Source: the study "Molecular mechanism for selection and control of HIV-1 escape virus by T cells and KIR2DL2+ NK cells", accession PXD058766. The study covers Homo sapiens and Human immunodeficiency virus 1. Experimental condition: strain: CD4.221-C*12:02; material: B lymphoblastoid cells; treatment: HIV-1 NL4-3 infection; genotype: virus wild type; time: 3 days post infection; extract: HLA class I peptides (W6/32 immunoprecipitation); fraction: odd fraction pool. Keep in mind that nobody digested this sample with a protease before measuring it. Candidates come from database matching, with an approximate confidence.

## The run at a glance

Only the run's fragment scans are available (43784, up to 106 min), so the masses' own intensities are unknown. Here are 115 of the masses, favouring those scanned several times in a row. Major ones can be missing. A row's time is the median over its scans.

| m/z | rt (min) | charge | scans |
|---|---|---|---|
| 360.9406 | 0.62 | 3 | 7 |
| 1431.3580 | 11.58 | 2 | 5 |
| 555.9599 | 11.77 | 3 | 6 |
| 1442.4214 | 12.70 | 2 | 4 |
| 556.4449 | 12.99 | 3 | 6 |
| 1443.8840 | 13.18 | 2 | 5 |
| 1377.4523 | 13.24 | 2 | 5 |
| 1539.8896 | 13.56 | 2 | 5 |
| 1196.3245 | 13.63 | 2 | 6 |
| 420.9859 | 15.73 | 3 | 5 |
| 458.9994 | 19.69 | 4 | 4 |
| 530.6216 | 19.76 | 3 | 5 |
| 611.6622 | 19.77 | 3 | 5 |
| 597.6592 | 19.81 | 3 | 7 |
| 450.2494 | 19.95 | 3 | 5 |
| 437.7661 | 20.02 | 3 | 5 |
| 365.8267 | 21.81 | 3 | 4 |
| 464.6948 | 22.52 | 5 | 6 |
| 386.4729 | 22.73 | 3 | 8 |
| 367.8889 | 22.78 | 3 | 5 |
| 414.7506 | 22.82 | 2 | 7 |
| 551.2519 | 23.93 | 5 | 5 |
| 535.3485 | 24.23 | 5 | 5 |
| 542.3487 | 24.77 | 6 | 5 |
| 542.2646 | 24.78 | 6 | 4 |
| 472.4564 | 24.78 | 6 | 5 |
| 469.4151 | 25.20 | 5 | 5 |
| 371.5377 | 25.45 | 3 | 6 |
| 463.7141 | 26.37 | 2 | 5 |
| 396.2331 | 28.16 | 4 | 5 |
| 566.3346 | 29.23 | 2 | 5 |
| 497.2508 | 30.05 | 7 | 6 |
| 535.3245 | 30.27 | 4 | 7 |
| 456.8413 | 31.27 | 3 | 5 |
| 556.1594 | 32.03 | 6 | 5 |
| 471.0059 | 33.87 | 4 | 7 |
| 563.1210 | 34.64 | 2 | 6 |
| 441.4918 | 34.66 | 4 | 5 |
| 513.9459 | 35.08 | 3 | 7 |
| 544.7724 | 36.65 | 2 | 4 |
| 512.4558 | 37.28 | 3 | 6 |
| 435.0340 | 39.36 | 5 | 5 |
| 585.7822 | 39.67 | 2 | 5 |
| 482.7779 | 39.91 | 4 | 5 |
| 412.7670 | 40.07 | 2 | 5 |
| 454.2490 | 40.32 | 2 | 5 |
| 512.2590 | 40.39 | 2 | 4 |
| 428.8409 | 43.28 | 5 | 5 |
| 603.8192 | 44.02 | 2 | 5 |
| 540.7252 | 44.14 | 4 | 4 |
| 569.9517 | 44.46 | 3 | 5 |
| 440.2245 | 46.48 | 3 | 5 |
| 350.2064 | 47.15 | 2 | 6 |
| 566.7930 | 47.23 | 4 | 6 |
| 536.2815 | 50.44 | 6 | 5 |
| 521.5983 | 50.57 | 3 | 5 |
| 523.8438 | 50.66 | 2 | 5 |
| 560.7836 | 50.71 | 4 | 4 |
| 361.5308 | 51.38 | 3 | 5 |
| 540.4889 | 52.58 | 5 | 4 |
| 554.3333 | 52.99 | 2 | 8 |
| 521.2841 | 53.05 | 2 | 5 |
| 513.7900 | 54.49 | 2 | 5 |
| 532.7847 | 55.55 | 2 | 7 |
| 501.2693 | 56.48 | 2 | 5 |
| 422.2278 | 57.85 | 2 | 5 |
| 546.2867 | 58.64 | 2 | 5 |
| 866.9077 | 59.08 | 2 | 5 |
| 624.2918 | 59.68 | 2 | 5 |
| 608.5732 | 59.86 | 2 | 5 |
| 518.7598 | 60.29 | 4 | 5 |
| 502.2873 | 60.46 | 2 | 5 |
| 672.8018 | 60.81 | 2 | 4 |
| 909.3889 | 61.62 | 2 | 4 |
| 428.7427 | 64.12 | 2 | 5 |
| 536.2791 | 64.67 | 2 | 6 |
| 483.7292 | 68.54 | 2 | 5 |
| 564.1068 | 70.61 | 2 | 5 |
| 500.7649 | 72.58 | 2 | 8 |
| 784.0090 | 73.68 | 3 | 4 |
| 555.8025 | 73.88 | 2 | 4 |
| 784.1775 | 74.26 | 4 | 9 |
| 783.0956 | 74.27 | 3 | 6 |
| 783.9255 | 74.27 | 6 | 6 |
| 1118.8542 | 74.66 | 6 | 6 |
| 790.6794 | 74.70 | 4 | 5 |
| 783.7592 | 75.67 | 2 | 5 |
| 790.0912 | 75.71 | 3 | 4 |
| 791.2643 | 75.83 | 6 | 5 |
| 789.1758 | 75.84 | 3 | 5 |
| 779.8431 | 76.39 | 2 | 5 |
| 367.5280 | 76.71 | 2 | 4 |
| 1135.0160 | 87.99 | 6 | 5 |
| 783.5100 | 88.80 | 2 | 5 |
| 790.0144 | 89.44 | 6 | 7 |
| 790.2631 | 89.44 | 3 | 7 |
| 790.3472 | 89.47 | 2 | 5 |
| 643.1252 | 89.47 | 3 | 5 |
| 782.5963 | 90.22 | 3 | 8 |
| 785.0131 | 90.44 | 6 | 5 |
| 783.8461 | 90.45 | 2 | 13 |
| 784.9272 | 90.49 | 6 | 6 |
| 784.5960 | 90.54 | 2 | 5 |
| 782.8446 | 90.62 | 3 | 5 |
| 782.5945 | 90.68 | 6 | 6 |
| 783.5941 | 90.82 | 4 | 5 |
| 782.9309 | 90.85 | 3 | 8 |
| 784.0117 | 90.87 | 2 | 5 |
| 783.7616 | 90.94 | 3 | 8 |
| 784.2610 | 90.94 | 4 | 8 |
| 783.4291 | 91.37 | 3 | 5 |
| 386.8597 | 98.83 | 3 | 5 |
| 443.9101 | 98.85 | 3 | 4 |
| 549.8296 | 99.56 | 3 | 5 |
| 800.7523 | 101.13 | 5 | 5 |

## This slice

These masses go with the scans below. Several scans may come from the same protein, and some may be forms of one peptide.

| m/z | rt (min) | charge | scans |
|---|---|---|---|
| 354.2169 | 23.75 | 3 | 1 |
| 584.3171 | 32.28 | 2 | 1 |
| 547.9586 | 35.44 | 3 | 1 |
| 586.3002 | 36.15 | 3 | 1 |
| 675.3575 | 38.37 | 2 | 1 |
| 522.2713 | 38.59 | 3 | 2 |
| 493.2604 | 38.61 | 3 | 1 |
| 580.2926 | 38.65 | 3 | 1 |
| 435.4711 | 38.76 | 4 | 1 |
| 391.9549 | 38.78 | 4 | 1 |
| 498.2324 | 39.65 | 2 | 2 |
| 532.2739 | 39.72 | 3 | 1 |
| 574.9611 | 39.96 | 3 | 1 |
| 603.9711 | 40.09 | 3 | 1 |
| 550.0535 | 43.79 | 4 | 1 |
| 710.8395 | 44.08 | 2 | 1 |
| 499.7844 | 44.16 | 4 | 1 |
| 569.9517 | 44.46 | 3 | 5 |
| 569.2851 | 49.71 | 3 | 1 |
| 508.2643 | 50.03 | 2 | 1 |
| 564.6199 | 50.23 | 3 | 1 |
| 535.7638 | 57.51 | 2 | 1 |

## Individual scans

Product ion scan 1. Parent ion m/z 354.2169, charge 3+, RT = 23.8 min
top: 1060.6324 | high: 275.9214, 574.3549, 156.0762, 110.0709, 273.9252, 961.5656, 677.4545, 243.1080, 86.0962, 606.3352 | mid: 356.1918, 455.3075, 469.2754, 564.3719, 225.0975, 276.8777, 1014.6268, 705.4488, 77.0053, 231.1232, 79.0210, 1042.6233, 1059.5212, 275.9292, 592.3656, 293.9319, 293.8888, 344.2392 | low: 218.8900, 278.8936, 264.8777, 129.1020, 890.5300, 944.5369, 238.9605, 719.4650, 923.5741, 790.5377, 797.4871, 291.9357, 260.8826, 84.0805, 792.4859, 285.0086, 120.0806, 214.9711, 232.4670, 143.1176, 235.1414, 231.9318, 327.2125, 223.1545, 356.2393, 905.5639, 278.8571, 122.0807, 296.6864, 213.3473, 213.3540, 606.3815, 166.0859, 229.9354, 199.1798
Ion assignments: immonium K-NH3 at 84.0805, immonium L/I at 86.0962, immonium H at 110.0709, a2 at 143.1176, y1 at 156.0762, y2-H2O at 225.0975, y4²⁺ at 235.1414, y2 at 243.1080, b5²⁺ at 296.6864, b3 at 327.2125, y3 at 356.1918, internal-ARK at 356.2393, b4 at 455.3075, y4 at 469.2754, a5 at 564.3719, b5-H2O at 574.3549, b5 at 592.3656, y5 at 606.3352, a6 at 677.4545, b6 at 705.4488, y7 at 890.5300, b8 at 905.5639, y8-NH3 at 944.5369, y8 at 961.5656, precursor at 1060.6324
Peptide call: VARKHIISH - confident
Source protein: Nuclear pore complex protein Nup160 (NUP160, Q12769)

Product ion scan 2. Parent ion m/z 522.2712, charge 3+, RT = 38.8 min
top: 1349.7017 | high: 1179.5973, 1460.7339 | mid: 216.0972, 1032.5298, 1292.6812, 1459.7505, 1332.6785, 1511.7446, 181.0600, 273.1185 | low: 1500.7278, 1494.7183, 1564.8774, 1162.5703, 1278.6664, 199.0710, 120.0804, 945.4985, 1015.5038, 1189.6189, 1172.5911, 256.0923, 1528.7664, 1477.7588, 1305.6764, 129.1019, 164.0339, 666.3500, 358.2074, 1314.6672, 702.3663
Ion assignments: immonium F at 120.0804, b2-NH3 at 199.0710, b2 at 216.0972, b3-NH3 at 256.0923, b3 at 273.1185, y12-H2O²⁺ at 666.3500, y6 at 702.3663, y8 at 945.4985, y9-NH3 at 1015.5038, y9 at 1032.5298, y10-NH3 at 1162.5703, y10 at 1179.5973, y11 at 1292.6812, y12-NH3 at 1332.6785, y12 at 1349.7017, y13-H2O at 1459.7505, y13-NH3 at 1460.7339, y13 at 1477.7588
Peptide call: SQGIFSSRTFHRAA - confident
Source protein: Secretory carrier-associated membrane protein 2 (SCAMP2, O15127)

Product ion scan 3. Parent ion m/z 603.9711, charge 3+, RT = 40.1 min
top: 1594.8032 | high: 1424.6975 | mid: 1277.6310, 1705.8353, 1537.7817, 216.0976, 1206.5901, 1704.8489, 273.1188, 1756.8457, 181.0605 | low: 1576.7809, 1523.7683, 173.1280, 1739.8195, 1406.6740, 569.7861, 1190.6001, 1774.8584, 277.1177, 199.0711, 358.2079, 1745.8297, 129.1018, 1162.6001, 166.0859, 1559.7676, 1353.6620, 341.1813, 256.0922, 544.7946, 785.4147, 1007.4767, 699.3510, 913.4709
Compared with scan 2, the neutral mass is about 245.10 Da heavier. The peaks in common include that scan's b2 and b3. Shifted by that mass: that scan's y8 to 1190.6001 (y11 here), y9 to 1277.6310 (y12 here), y10 to 1424.6975 (y13 here), y11 to 1537.7817 (y14 here), y12 to 1594.8032 (y15 here).
Ion assignments: b2-NH3 at 199.0711, b2 at 216.0976, b3-NH3 at 256.0922, b3 at 273.1188, y7 at 699.3510, y11 at 1190.6001, y12 at 1277.6310, y13 at 1424.6975, y14 at 1537.7817, y15-H2O at 1576.7809, y15 at 1594.8032, y16-H2O at 1704.8489, y16-NH3 at 1705.8353
Peptide call: SQGIFSSRTFHRAASSA - fairly confident
Source protein: Secretory carrier-associated membrane protein 2 (SCAMP2, O15127)

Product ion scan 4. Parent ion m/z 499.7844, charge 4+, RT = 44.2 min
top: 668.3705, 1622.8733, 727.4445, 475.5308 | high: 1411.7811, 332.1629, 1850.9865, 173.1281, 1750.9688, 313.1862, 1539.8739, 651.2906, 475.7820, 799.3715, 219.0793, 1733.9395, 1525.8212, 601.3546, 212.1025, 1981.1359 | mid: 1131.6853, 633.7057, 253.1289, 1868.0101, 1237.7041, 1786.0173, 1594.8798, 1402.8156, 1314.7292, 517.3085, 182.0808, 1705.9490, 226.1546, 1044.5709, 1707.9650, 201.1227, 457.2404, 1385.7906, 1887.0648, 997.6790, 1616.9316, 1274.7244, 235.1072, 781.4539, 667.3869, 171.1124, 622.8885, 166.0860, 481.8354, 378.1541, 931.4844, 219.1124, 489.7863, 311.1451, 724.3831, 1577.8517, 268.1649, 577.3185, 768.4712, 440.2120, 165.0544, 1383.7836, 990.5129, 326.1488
Ion assignments: -
Peptide call: not identified

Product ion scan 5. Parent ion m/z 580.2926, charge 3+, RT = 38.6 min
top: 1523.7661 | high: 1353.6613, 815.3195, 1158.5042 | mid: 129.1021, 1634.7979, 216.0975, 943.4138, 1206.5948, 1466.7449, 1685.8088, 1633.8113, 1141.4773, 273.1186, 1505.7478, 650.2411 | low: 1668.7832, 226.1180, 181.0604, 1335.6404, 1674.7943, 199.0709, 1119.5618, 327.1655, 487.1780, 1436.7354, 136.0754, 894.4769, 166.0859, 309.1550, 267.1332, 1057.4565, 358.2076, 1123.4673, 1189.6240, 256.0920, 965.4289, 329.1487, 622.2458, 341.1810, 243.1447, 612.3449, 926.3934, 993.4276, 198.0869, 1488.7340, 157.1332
Relative to scan 3, this peptide measures about 71.04 Da lighter. Shared peaks include scan 3's b2 and b3. Shifted by that mass: that scan's y11 to 1119.5618 (y10 here), y12 to 1206.5948 (y11 here), y13 to 1353.6613 (y12 here), y14 to 1466.7449 (y13 here), y15 to 1523.7661 (y14 here).
Ion assignments: b2-H2O at 198.0869, b2-NH3 at 199.0709, b2 at 216.0975, b3-NH3 at 256.0920, b3 at 273.1186, y10 at 1119.5618, y11 at 1206.5948, y12-H2O at 1335.6404, y12 at 1353.6613, y13 at 1466.7449, y14-H2O at 1505.7478, y14 at 1523.7661, b15 at 1633.8113, y15-NH3 at 1634.7979
Peptide call: SQGIFSSRTFHRAASS - fairly confident
Source protein: Secretory carrier-associated membrane protein 2 (SCAMP2, O15127)

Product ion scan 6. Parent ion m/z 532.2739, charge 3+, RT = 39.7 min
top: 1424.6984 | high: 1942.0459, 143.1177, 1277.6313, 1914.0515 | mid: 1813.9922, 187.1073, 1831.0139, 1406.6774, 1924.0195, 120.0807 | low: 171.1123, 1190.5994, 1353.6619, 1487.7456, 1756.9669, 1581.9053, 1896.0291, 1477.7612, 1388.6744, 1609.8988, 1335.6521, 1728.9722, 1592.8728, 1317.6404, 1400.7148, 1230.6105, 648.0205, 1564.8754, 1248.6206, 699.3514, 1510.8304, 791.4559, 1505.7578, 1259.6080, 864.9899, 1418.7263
Relative to scan 3, the neutral mass is about 215.09 Da lighter. The peaks in common include scan 3's y7, y11, y12 and y13.
Ion assignments: immonium F at 120.0807, a2 at 143.1177, b2 at 171.1123, y7 at 699.3514, y11 at 1190.5994, y12 at 1277.6313, b13-H2O at 1400.7148, y13-H2O at 1406.6774, b13 at 1418.7263, y13 at 1424.6984, a14 at 1477.7612, b14-H2O at 1487.7456, b14 at 1505.7578
Peptide call: GIFSSRTFHRAASSA - fairly confident
Source protein: Secretory carrier-associated membrane protein 2 (SCAMP2, O15127)

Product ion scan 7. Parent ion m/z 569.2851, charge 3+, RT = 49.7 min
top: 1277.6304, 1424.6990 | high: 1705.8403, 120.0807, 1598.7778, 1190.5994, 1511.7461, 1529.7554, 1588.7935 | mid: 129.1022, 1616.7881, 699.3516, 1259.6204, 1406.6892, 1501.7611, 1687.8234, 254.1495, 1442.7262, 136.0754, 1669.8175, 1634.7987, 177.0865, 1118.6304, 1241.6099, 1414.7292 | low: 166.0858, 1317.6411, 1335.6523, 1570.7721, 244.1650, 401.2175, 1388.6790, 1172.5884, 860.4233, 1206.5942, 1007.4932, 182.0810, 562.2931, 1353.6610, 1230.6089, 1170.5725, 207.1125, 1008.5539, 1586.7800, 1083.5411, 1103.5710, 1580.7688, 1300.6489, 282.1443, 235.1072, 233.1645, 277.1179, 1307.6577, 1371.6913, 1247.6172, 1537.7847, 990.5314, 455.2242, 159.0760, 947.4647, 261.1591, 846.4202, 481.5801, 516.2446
Relative to scan 3, this peptide measures about 104.06 Da lighter. The peaks in common include that scan's y7, y11, y12, y13 and y14.
Ion assignments: immonium F at 120.0807, y2-H2O at 159.0760, y2 at 177.0865, internal-FS-CO at 207.1125, internal-IF-CO at 233.1645, internal-FS at 235.1072, a3 at 254.1495, internal-IF at 261.1591, b3 at 282.1443, b5 at 516.2446, y6 at 562.2931, y7 at 699.3516, y8 at 846.4202, b8 at 860.4233, y9 at 947.4647, b9 at 1007.4932, y10 at 1103.5710, y11-H2O at 1172.5884, y11 at 1190.5994, y12-H2O at 1259.6204, y12 at 1277.6304, b11 at 1300.6489, b12 at 1371.6913, y13-H2O at 1406.6892, a13 at 1414.7292, y13 at 1424.6990, b13 at 1442.7262, a14 at 1501.7611, b14-H2O at 1511.7461, b14 at 1529.7554, y14 at 1537.7847, a15 at 1588.7935, b15-H2O at 1598.7778, b15 at 1616.7881, precursor at 1705.8403
Peptide call: [-17.0265]-QGIFSSRTFHRAASSA - confident
Source protein: Secretory carrier-associated membrane protein 2 (SCAMP2, O15127)

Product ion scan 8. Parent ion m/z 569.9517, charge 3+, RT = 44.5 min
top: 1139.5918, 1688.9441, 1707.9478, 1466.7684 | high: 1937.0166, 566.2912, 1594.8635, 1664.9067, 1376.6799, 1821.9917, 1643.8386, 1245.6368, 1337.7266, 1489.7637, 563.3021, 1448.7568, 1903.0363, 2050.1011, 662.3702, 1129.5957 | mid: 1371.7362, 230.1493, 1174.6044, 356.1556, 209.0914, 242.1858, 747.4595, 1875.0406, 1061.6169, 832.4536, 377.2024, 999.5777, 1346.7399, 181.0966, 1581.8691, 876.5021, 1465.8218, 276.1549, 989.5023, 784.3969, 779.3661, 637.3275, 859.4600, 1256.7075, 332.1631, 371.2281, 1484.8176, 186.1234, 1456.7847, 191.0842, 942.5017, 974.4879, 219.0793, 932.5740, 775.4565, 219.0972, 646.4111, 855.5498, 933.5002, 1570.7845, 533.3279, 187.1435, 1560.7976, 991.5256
Ion assignments: a2 at 191.0842, b2 at 219.0793, b3 at 332.1631, y8 at 859.4600, y9 at 974.4879, y11 at 1174.6044, y12 at 1245.6368, y14 at 1489.7637, y15 at 1560.7976
Peptide call: M[+15.9949]ALMASLDAEKAQGQK - fairly confident
Source protein: Bone marrow stromal antigen 2 (BST2, Q10589)

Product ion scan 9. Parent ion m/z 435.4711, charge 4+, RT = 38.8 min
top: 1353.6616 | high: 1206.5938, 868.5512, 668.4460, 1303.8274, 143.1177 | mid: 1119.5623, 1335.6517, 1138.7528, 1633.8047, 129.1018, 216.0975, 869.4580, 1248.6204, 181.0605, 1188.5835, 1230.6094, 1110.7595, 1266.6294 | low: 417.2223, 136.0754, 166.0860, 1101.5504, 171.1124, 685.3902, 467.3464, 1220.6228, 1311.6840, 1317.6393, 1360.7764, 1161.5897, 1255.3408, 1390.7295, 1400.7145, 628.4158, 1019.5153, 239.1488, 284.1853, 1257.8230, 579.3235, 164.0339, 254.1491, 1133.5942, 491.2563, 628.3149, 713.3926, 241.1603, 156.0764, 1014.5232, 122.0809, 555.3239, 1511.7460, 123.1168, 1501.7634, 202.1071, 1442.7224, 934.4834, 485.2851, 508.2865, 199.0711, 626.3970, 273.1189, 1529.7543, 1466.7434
The same neutral mass as scan 5, in a different charge state and at about the same time. Recurring here: that scan's b2, b3, b15, y10, y11, y12 and y13.
Ion assignments: internal-GI-CO at 143.1177, internal-GI at 171.1124, b2-NH3 at 199.0711, b2 at 216.0975, b3 at 273.1189, y5 at 491.2563, y6 at 628.3149, y9-H2O at 1014.5232, y10-H2O at 1101.5504, y10 at 1119.5623, y11-H2O at 1188.5835, y11 at 1206.5938, b11-H2O at 1230.6094, b11 at 1248.6204, y12-H2O at 1335.6517, y12 at 1353.6616, y13 at 1466.7434, b14-NH3 at 1529.7543, b15 at 1633.8047
Peptide call: SQGIFSSRTFHRAASS - confident
Source protein: Secretory carrier-associated membrane protein 2 (SCAMP2, O15127)

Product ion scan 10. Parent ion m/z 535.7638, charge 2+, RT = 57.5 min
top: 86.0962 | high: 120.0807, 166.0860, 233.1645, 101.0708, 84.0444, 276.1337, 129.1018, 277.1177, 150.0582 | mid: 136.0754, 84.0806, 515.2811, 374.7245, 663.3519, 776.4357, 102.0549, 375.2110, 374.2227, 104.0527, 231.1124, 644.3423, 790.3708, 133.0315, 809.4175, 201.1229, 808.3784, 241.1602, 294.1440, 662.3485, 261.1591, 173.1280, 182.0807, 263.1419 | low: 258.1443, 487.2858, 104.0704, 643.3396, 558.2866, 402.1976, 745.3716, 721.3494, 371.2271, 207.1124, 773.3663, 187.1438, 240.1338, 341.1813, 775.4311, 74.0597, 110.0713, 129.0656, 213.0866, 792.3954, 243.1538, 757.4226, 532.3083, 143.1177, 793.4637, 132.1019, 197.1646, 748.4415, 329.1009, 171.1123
Ion assignments: immonium L/I at 86.0962, immonium M at 104.0527, y1 at 132.1019, immonium Y at 136.0754, a2 at 173.1280, b2 at 201.1229, b3-H2O at 240.1338, b3 at 258.1443, y2 at 263.1419, b5 at 402.1976, b7 at 558.2866, b8 at 721.3494, b9-H2O at 790.3708, b9 at 808.3784
Peptide call: SIGSGGVYSMI - fairly confident

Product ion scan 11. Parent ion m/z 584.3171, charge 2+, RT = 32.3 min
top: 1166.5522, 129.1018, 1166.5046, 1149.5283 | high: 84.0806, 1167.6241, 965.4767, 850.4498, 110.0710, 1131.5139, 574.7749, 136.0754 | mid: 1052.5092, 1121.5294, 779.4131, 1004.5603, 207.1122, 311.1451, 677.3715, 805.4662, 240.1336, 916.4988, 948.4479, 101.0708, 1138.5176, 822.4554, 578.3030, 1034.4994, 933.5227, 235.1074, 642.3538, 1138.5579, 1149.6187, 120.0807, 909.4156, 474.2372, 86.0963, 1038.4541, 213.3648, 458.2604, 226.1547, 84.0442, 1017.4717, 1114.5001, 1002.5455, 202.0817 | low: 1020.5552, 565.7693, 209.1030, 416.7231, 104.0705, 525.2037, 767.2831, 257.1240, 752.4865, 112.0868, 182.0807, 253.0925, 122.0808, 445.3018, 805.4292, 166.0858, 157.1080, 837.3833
Ion assignments: immonium Q-NH3 at 84.0442, immonium K-NH3 at 84.0806, immonium Q at 101.0708, immonium R-NH3 at 112.0868, immonium F at 120.0807, immonium Y at 136.0754, y1 at 166.0858, a2 at 207.1122, b2 at 235.1074, b4-NH3 at 474.2372, y4 at 578.3030, y5 at 677.3715, y6 at 805.4662, y7-NH3 at 916.4988, y7 at 933.5227, b8 at 1002.5455, y8 at 1004.5603, precursor at 1167.6241
Peptide call: YAQKVRQQF - fairly confident
Source protein: Threonine--tRNA ligase 1, cytoplasmic (TARS1, P26639)

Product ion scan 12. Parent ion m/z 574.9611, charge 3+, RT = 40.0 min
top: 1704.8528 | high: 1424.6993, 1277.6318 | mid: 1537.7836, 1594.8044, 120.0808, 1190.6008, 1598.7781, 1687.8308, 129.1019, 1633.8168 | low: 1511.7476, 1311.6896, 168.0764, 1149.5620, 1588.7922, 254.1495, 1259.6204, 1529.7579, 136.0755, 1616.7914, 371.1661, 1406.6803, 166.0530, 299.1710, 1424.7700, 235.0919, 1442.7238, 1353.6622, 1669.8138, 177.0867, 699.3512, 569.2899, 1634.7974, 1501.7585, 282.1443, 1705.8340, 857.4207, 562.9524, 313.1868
Relative to scan 7, the neutral mass is about 17.03 Da heavier. Shared peaks include that scan's y2, y7, y11, y12, y13 and y14. Shifted by that mass: that scan's b3 to 299.1710, b15 to 1633.8168.
Ion assignments: immonium F at 120.0808, b2-H2O at 168.0764, y2 at 177.0867, b3-NH3 at 282.1443, b3 at 299.1710, y7 at 699.3512, y11 at 1190.6008, y12-H2O at 1259.6204, y12 at 1277.6318, y13-H2O at 1406.6803, y13 at 1424.6993, b13-NH3 at 1442.7238, b14-NH3 at 1529.7579, y14 at 1537.7836, y15 at 1594.8044, b15-NH3 at 1616.7914, b15 at 1633.8168
Peptide call: QGIFSSRTFHRAASSA - confident
Source protein: Secretory carrier-associated membrane protein 2 (SCAMP2, O15127)

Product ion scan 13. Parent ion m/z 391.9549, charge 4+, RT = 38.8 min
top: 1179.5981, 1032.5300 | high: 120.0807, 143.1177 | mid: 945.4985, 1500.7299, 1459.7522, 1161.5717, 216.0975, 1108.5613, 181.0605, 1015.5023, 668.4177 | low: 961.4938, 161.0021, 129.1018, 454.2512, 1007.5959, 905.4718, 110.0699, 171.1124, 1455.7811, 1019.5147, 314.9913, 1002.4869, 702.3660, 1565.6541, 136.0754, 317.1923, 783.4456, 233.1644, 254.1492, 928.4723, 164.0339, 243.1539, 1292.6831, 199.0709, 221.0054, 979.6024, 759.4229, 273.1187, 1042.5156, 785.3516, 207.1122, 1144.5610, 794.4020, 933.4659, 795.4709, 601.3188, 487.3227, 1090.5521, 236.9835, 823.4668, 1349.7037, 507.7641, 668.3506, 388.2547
The same neutral mass as scan 2, in a different charge state and at about the same time. The peaks in common include scan 2's b2, b3, y6, y8, y9, y10, y11 and y12.
Ion assignments: immonium H at 110.0699, immonium F at 120.0807, internal-GI-CO at 143.1177, internal-GI at 171.1124, b2-NH3 at 199.0709, b2 at 216.0975, b3 at 273.1187, y3 at 317.1923, y4 at 454.2512, y9-H2O²⁺ at 507.7641, y5 at 601.3188, y6 at 702.3660, y8-NH3 at 928.4723, y8 at 945.4985, y9-NH3 at 1015.5023, y9 at 1032.5300, y10 at 1179.5981, y11 at 1292.6831, y12 at 1349.7037, y13-H2O at 1459.7522
Peptide call: SQGIFSSRTFHRAA - confident
Source protein: Secretory carrier-associated membrane protein 2 (SCAMP2, O15127)

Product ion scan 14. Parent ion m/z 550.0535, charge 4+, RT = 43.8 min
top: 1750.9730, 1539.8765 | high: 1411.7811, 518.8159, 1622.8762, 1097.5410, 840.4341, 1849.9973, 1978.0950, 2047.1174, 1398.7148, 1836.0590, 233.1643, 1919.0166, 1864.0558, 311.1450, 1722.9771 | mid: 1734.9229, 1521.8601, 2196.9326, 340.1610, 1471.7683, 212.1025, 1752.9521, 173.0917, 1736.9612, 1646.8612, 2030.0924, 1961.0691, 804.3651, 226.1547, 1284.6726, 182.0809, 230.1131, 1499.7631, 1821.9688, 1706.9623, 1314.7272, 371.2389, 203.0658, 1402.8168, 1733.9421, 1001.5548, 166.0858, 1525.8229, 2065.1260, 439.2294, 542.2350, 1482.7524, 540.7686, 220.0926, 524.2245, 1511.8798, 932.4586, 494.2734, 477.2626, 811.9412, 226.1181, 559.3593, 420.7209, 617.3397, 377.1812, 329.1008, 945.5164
Ion assignments: y2-NH3 at 203.0658, y2 at 220.0926, b2 at 226.1547, internal-TRI at 371.2389, internal-PNIN at 439.2294, b12 at 1402.8168, a13 at 1511.8798, b13-H2O at 1521.8601, b13 at 1539.8765, a15 at 1722.9771, b15-NH3 at 1733.9421, b15 at 1750.9730, a16 at 1836.0590, b16 at 1864.0558, b17-NH3 at 1961.0691, b17 at 1978.0950, b18-H2O at 2047.1174, b18 at 2065.1260
Peptide call: KPPKVAFTTRIYHPNINSN - fairly confident
Source protein: Ubiquitin-conjugating enzyme E2 D2 (UBE2D2, P62837) (or a close relative)

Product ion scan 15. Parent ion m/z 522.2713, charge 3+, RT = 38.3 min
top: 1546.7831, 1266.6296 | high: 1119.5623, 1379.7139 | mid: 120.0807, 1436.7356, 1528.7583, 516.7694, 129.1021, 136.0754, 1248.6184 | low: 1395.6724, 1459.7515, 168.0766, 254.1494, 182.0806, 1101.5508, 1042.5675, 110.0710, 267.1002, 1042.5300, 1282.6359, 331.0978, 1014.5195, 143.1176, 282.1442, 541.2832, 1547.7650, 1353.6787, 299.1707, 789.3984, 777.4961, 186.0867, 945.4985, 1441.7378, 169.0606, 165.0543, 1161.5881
Against scan 12, the neutral mass is about 158.07 Da lighter. Recurring here: that scan's b3. Moved by the same mass: that scan's y7 to 541.2832 (y5 here), y12 to 1119.5623 (y10 here), y13 to 1266.6296 (y11 here), y14 to 1379.7139 (y12 here), y15 to 1436.7356 (y13 here).
Ion assignments: immonium H at 110.0710, immonium F at 120.0807, b2-H2O at 168.0766, b2-NH3 at 169.0606, b2 at 186.0867, b3-NH3 at 282.1442, b3 at 299.1707, y9²⁺ at 516.7694, y5 at 541.2832, y7 at 789.3984, y8 at 945.4985, y9-H2O at 1014.5195, y10-H2O at 1101.5508, y10 at 1119.5623, y11-H2O at 1248.6184, y11 at 1266.6296, y12 at 1379.7139, y13 at 1436.7356, b13-H2O at 1441.7378, b13 at 1459.7515
Peptide call: QGIFSSRTFHRAAS - confident
Source protein: Secretory carrier-associated membrane protein 2 (SCAMP2, O15127)

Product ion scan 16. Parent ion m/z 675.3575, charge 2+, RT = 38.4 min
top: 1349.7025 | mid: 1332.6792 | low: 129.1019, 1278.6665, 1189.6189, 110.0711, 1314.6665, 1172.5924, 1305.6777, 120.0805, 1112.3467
Ion assignments: immonium H at 110.0711, immonium F at 120.0805, b10-NH3 at 1172.5924, b10 at 1189.6189, precursor at 1349.7025
Peptide call: GIFSSRTFHRAA - tentative
Source protein: Secretory carrier-associated membrane protein 2 (SCAMP2, O15127), if the peptide is right

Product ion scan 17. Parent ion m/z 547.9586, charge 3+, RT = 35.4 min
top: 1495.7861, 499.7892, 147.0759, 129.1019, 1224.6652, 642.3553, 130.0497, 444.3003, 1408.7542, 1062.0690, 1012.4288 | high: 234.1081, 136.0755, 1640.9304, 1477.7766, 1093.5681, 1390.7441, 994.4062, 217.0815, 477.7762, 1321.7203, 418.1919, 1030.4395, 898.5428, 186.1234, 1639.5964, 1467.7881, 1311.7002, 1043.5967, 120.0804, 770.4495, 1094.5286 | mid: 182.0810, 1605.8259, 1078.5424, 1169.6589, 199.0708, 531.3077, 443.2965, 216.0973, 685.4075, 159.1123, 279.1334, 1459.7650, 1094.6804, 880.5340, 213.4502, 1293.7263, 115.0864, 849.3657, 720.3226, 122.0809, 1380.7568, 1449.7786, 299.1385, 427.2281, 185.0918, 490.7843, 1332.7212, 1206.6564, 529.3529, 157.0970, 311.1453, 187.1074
Ion assignments: y1-NH3 at 130.0497, immonium Y at 136.0755, y1 at 147.0759, internal-PS-CO at 157.0970, a2 at 159.1123, internal-PS at 185.0918, b2 at 187.1074, y2-H2O at 216.0973, y2-NH3 at 217.0815, y2 at 234.1081, y4 at 418.1919, b9²⁺ at 531.3077, b6 at 642.3553, b7 at 770.4495, b8-H2O at 880.5340, b8 at 898.5428, b9-H2O at 1043.5967, b10-H2O at 1206.6564, b10 at 1224.6652, a11 at 1293.7263, b11 at 1321.7203, a12 at 1380.7568, b12-H2O at 1390.7441, b12 at 1408.7542, a13 at 1467.7881, b13-H2O at 1477.7766, b13 at 1495.7861
Peptide call: SVRIADKKYYPSSQ - confident
Source protein: Bone marrow stromal antigen 2 (BST2, Q10589)

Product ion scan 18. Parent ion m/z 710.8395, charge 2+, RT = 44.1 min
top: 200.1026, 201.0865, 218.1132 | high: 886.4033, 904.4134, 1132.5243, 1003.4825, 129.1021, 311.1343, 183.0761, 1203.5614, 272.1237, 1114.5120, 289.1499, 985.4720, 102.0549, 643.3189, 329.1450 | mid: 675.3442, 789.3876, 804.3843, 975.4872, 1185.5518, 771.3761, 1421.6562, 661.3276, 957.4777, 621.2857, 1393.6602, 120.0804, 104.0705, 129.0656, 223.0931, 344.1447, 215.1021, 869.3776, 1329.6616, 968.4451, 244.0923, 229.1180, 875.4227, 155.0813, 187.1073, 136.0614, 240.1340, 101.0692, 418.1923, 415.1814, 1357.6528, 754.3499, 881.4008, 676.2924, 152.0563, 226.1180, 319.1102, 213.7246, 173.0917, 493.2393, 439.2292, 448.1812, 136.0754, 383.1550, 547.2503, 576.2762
Ion assignments: immonium Q at 101.0692, a1 at 102.0549, immonium F at 120.0804, a2 at 173.0917, b2-H2O at 183.0761, internal-DV-CO at 187.1073, y2-H2O at 200.1026, b2 at 201.0865, internal-DV at 215.1021, y2 at 218.1132, internal-VE at 229.1180, internal-QD at 244.0923, y3-NH3 at 272.1237, y3 at 289.1499, b3-H2O at 311.1343, b3 at 329.1450, internal-DVE at 344.1447, internal-DVEA at 415.1814, y4 at 418.1923, b4-H2O at 439.2292, internal-GFQD at 448.1812, b9-H2O²⁺ at 493.2393, b6-H2O at 643.3189, b6 at 661.3276, b7-H2O at 771.3761, b7 at 789.3876, b8-H2O at 886.4033, b8 at 904.4134, a9 at 975.4872, b9-H2O at 985.4720, b9 at 1003.4825, b10-H2O at 1114.5120, b10 at 1132.5243, b11-H2O at 1185.5518, b11 at 1203.5614
Peptide call: EAQKGFQDVEAQA - confident
Source protein: Bone marrow stromal antigen 2 (BST2, Q10589)

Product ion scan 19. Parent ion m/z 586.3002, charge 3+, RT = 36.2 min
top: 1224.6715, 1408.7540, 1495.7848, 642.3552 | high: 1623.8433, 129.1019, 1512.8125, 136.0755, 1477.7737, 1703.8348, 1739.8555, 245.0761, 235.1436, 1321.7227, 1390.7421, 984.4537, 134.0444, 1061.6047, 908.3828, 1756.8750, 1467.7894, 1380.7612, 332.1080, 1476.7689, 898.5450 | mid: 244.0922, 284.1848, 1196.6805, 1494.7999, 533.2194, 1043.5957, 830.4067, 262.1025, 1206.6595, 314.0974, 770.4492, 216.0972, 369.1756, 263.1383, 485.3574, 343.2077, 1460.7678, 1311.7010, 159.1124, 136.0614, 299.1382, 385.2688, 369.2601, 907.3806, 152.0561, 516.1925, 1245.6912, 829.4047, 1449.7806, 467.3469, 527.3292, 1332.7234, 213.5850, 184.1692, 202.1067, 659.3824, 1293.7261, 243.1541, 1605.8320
Compared with scan 17, the neutral mass is about 115.02 Da heavier. Shared peaks include scan 17's b6, b7, b8, b10, b11, b12 and b13. Moved by the same mass: scan 17's y1 to 262.1025 (y2 here), y4 to 533.2194 (y5 here).
Ion assignments: y1 at 134.0444, immonium Y at 136.0755, a2 at 159.1124, internal-SQ at 216.0972, y2-H2O at 244.0922, y2-NH3 at 245.0761, y2 at 262.1025, y3-NH3 at 332.1080, b3 at 343.2077, internal-VRI at 369.2601, y5-NH3 at 516.1925, b5 at 527.3292, y5 at 533.2194, b6 at 642.3552, b7 at 770.4492, b8 at 898.5450, b9-H2O at 1043.5957, b9 at 1061.6047, a10 at 1196.6805, b10-H2O at 1206.6595, b10 at 1224.6715, a11 at 1293.7261, b11 at 1321.7227, a12 at 1380.7612, b12-H2O at 1390.7421, b12 at 1408.7540, a13 at 1467.7894, b13-H2O at 1477.7737, b13 at 1495.7848, b14-H2O at 1605.8320, b14 at 1623.8433, precursor at 1756.8750
Peptide call: SVRIADKKYYPSSQD - confident
Source protein: Bone marrow stromal antigen 2 (BST2, Q10589)

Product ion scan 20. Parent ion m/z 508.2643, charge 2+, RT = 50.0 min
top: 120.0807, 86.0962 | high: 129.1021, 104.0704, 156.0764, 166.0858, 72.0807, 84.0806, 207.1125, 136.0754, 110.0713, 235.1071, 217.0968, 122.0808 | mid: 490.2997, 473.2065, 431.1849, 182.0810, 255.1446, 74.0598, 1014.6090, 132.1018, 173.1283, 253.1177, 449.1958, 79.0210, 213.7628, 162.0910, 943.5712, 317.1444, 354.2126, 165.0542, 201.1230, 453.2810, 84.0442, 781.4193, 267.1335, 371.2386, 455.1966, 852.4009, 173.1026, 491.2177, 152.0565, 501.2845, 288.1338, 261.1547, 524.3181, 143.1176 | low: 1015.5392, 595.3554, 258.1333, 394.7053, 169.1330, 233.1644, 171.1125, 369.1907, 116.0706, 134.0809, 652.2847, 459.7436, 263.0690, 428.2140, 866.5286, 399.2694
Ion assignments: immonium V at 72.0807, immonium H at 110.0713, immonium F at 120.0807, y1 at 156.0764, a2 at 207.1125, b2-H2O at 217.0968, b2 at 235.1071, y2 at 255.1446, b3-H2O at 288.1338, y3 at 354.2126, y4 at 453.2810, y5 at 524.3181, y6 at 595.3554, y8 at 781.4193
Peptide call: FSADAAVVVH - confident
Source protein: Tetratricopeptide repeat protein 17 (TTC17, Q96AE7)

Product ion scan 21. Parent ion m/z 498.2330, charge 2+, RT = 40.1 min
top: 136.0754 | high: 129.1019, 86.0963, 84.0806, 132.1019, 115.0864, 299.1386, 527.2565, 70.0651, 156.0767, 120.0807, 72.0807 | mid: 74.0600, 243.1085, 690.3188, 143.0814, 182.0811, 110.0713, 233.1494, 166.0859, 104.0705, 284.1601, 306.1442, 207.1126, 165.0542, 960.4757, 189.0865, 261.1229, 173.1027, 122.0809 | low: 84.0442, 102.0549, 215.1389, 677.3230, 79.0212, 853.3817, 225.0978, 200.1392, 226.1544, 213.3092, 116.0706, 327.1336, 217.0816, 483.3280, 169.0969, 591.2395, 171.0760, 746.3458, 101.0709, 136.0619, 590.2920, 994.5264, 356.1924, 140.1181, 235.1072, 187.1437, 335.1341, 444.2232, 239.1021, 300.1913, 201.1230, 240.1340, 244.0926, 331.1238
Ion assignments: immonium L/I at 86.0963, immonium H at 110.0713, a2 at 115.0864, immonium Y at 136.0754, b2 at 143.0814, y1 at 156.0767, internal-IS at 201.1230, internal-AY-CO at 207.1126, y2-H2O at 225.0978, internal-AY at 235.1072, y2 at 243.1085, internal-YY-CO at 299.1386, b3 at 306.1442, internal-YY at 327.1336, internal-YGN at 335.1341, y3 at 356.1924, y5 at 527.2565, y6 at 690.3188, y7 at 853.3817
Peptide call: AAYYGNISH - confident
Source protein: Histone-lysine N-methyltransferase SUV39H1 (SUV39H1, O43463)

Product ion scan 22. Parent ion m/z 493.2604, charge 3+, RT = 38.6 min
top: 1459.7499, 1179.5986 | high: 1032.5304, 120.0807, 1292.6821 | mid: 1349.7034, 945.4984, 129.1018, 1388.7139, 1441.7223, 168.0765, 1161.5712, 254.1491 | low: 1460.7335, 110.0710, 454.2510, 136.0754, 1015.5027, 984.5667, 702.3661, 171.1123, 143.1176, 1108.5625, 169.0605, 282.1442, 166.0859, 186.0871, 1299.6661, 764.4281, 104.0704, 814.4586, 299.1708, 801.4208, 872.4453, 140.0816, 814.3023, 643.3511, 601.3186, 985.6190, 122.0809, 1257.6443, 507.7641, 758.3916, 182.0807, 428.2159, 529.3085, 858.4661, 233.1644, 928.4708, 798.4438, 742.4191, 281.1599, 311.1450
Relative to scan 13, the neutral mass is about 87.03 Da lighter. Recurring here: scan 13's y4, y5, y6, y8, y9, y10, y11 and y12. Moved by the same mass: scan 13's b3 to 186.0871 (b2 here).
Ion assignments: immonium H at 110.0710, immonium F at 120.0807, internal-GI-CO at 143.1176, b2-H2O at 168.0765, b2-NH3 at 169.0605, internal-GI at 171.1123, b2 at 186.0871, b3-H2O at 281.1599, b3-NH3 at 282.1442, b3 at 299.1708, y4 at 454.2510, y9-H2O²⁺ at 507.7641, y5 at 601.3186, y6 at 702.3661, b7-H2O at 758.3916, y7 at 858.4661, y8-NH3 at 928.4708, y8 at 945.4984, y9-NH3 at 1015.5027, y9 at 1032.5304, b10 at 1161.5712, y10 at 1179.5986, y11 at 1292.6821, b11-H2O at 1299.6661, y12 at 1349.7034, b12 at 1388.7139
Peptide call: QGIFSSRTFHRAA - confident
Source protein: Secretory carrier-associated membrane protein 2 (SCAMP2, O15127)

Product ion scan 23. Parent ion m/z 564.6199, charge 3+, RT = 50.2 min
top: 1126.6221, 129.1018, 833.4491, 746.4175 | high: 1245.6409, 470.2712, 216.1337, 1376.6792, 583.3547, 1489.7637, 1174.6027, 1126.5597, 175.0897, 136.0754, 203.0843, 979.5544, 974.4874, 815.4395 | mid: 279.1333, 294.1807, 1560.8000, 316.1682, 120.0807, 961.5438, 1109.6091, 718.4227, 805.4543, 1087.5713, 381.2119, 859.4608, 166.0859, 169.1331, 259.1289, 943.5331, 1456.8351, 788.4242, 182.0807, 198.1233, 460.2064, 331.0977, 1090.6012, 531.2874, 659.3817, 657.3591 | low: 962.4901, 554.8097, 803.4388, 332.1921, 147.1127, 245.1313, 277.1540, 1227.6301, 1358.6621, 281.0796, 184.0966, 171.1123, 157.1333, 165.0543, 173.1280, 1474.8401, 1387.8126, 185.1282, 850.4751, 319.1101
Compared with scan 8, this peptide measures about 16.00 Da lighter. Shared peaks include that scan's y8, y9, y11, y12, y14 and y15. Moved by the same mass: scan 8's b2 to 203.0843, b3 to 316.1682.
Ion assignments: y1-H2O at 129.1018, y1 at 147.1127, a2 at 175.0897, b2 at 203.0843, b3 at 316.1682, y3 at 332.1921, y5 at 531.2874, y6 at 659.3817, y7 at 788.4242, y8 at 859.4608, y9 at 974.4874, y10 at 1087.5713, y11 at 1174.6027, y12-H2O at 1227.6301, y12 at 1245.6409, y13-H2O at 1358.6621, y13 at 1376.6792, y14 at 1489.7637, y15 at 1560.8000
Peptide call: MALMASLDAEKAQGQK - confident
Source protein: Bone marrow stromal antigen 2 (BST2, Q10589)
Further peaks fit a co-eluting peptide: RVVDIYSKF (2+, m/z 563.82): y1 at 166.0859, y2 at 294.1807, y3 at 381.2119, b4 at 470.2712, b5 at 583.3547, y5 at 657.3591, b6 at 746.4175, b7 at 833.4491, b8 at 961.5438

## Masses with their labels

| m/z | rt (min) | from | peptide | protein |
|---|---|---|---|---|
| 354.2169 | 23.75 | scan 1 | VARKHIISH | NUP160 |
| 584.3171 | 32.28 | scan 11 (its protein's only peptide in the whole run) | YAQKVRQQF | TARS1 (rests on one peptide) |
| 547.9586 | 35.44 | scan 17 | SVRIADKKYYPSSQ | BST2 |
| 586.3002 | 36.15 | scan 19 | SVRIADKKYYPSSQD | BST2 |
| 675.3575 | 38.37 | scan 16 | GIFSSRTFHRAA (only a guess) | SCAMP2, if the peptide is right |
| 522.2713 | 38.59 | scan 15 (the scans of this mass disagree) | QGIFSSRTFHRAAS | SCAMP2 |
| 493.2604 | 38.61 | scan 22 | QGIFSSRTFHRAA | SCAMP2 |
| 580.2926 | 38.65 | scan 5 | SQGIFSSRTFHRAASS | SCAMP2 |
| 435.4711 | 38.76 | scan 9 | SQGIFSSRTFHRAASS | SCAMP2 |
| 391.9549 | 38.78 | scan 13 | SQGIFSSRTFHRAA | SCAMP2 |
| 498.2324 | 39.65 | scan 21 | AAYYGNISH | SUV39H1 |
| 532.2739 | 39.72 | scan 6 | GIFSSRTFHRAASSA | SCAMP2 |
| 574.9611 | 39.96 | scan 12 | QGIFSSRTFHRAASSA | SCAMP2 |
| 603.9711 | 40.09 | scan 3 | SQGIFSSRTFHRAASSA | SCAMP2 |
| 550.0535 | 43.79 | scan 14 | KPPKVAFTTRIYHPNINSN | UBE2D2 (or a close relative) |
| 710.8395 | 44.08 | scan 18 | EAQKGFQDVEAQA | BST2 |
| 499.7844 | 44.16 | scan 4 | unassigned | - |
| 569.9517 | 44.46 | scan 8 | M[+15.9949]ALMASLDAEKAQGQK | BST2 |
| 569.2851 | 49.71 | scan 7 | [-17.0265]-QGIFSSRTFHRAASSA | SCAMP2 |
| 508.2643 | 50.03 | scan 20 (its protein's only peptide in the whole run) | FSADAAVVVH | TTC17 (rests on one peptide) |
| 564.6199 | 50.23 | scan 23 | MALMASLDAEKAQGQK | BST2 |
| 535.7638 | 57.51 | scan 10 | SIGSGGVYSMI | - |

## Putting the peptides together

- Scans 2, 3, 5, 6, 7, 9, 12, 13, 15 and 22: 7 peptides of Secretory carrier-associated membrane protein 2 (SCAMP2, O15127). These scans cover residues 305-321 of its 329 residues. Scan 16 may belong here too.
- Scans 8, 17, 18, 19 and 23: 4 peptides of Bone marrow stromal antigen 2 (BST2, Q10589). These scans cover residues 76-88, 96-111 and 145-159 of its 180 residues.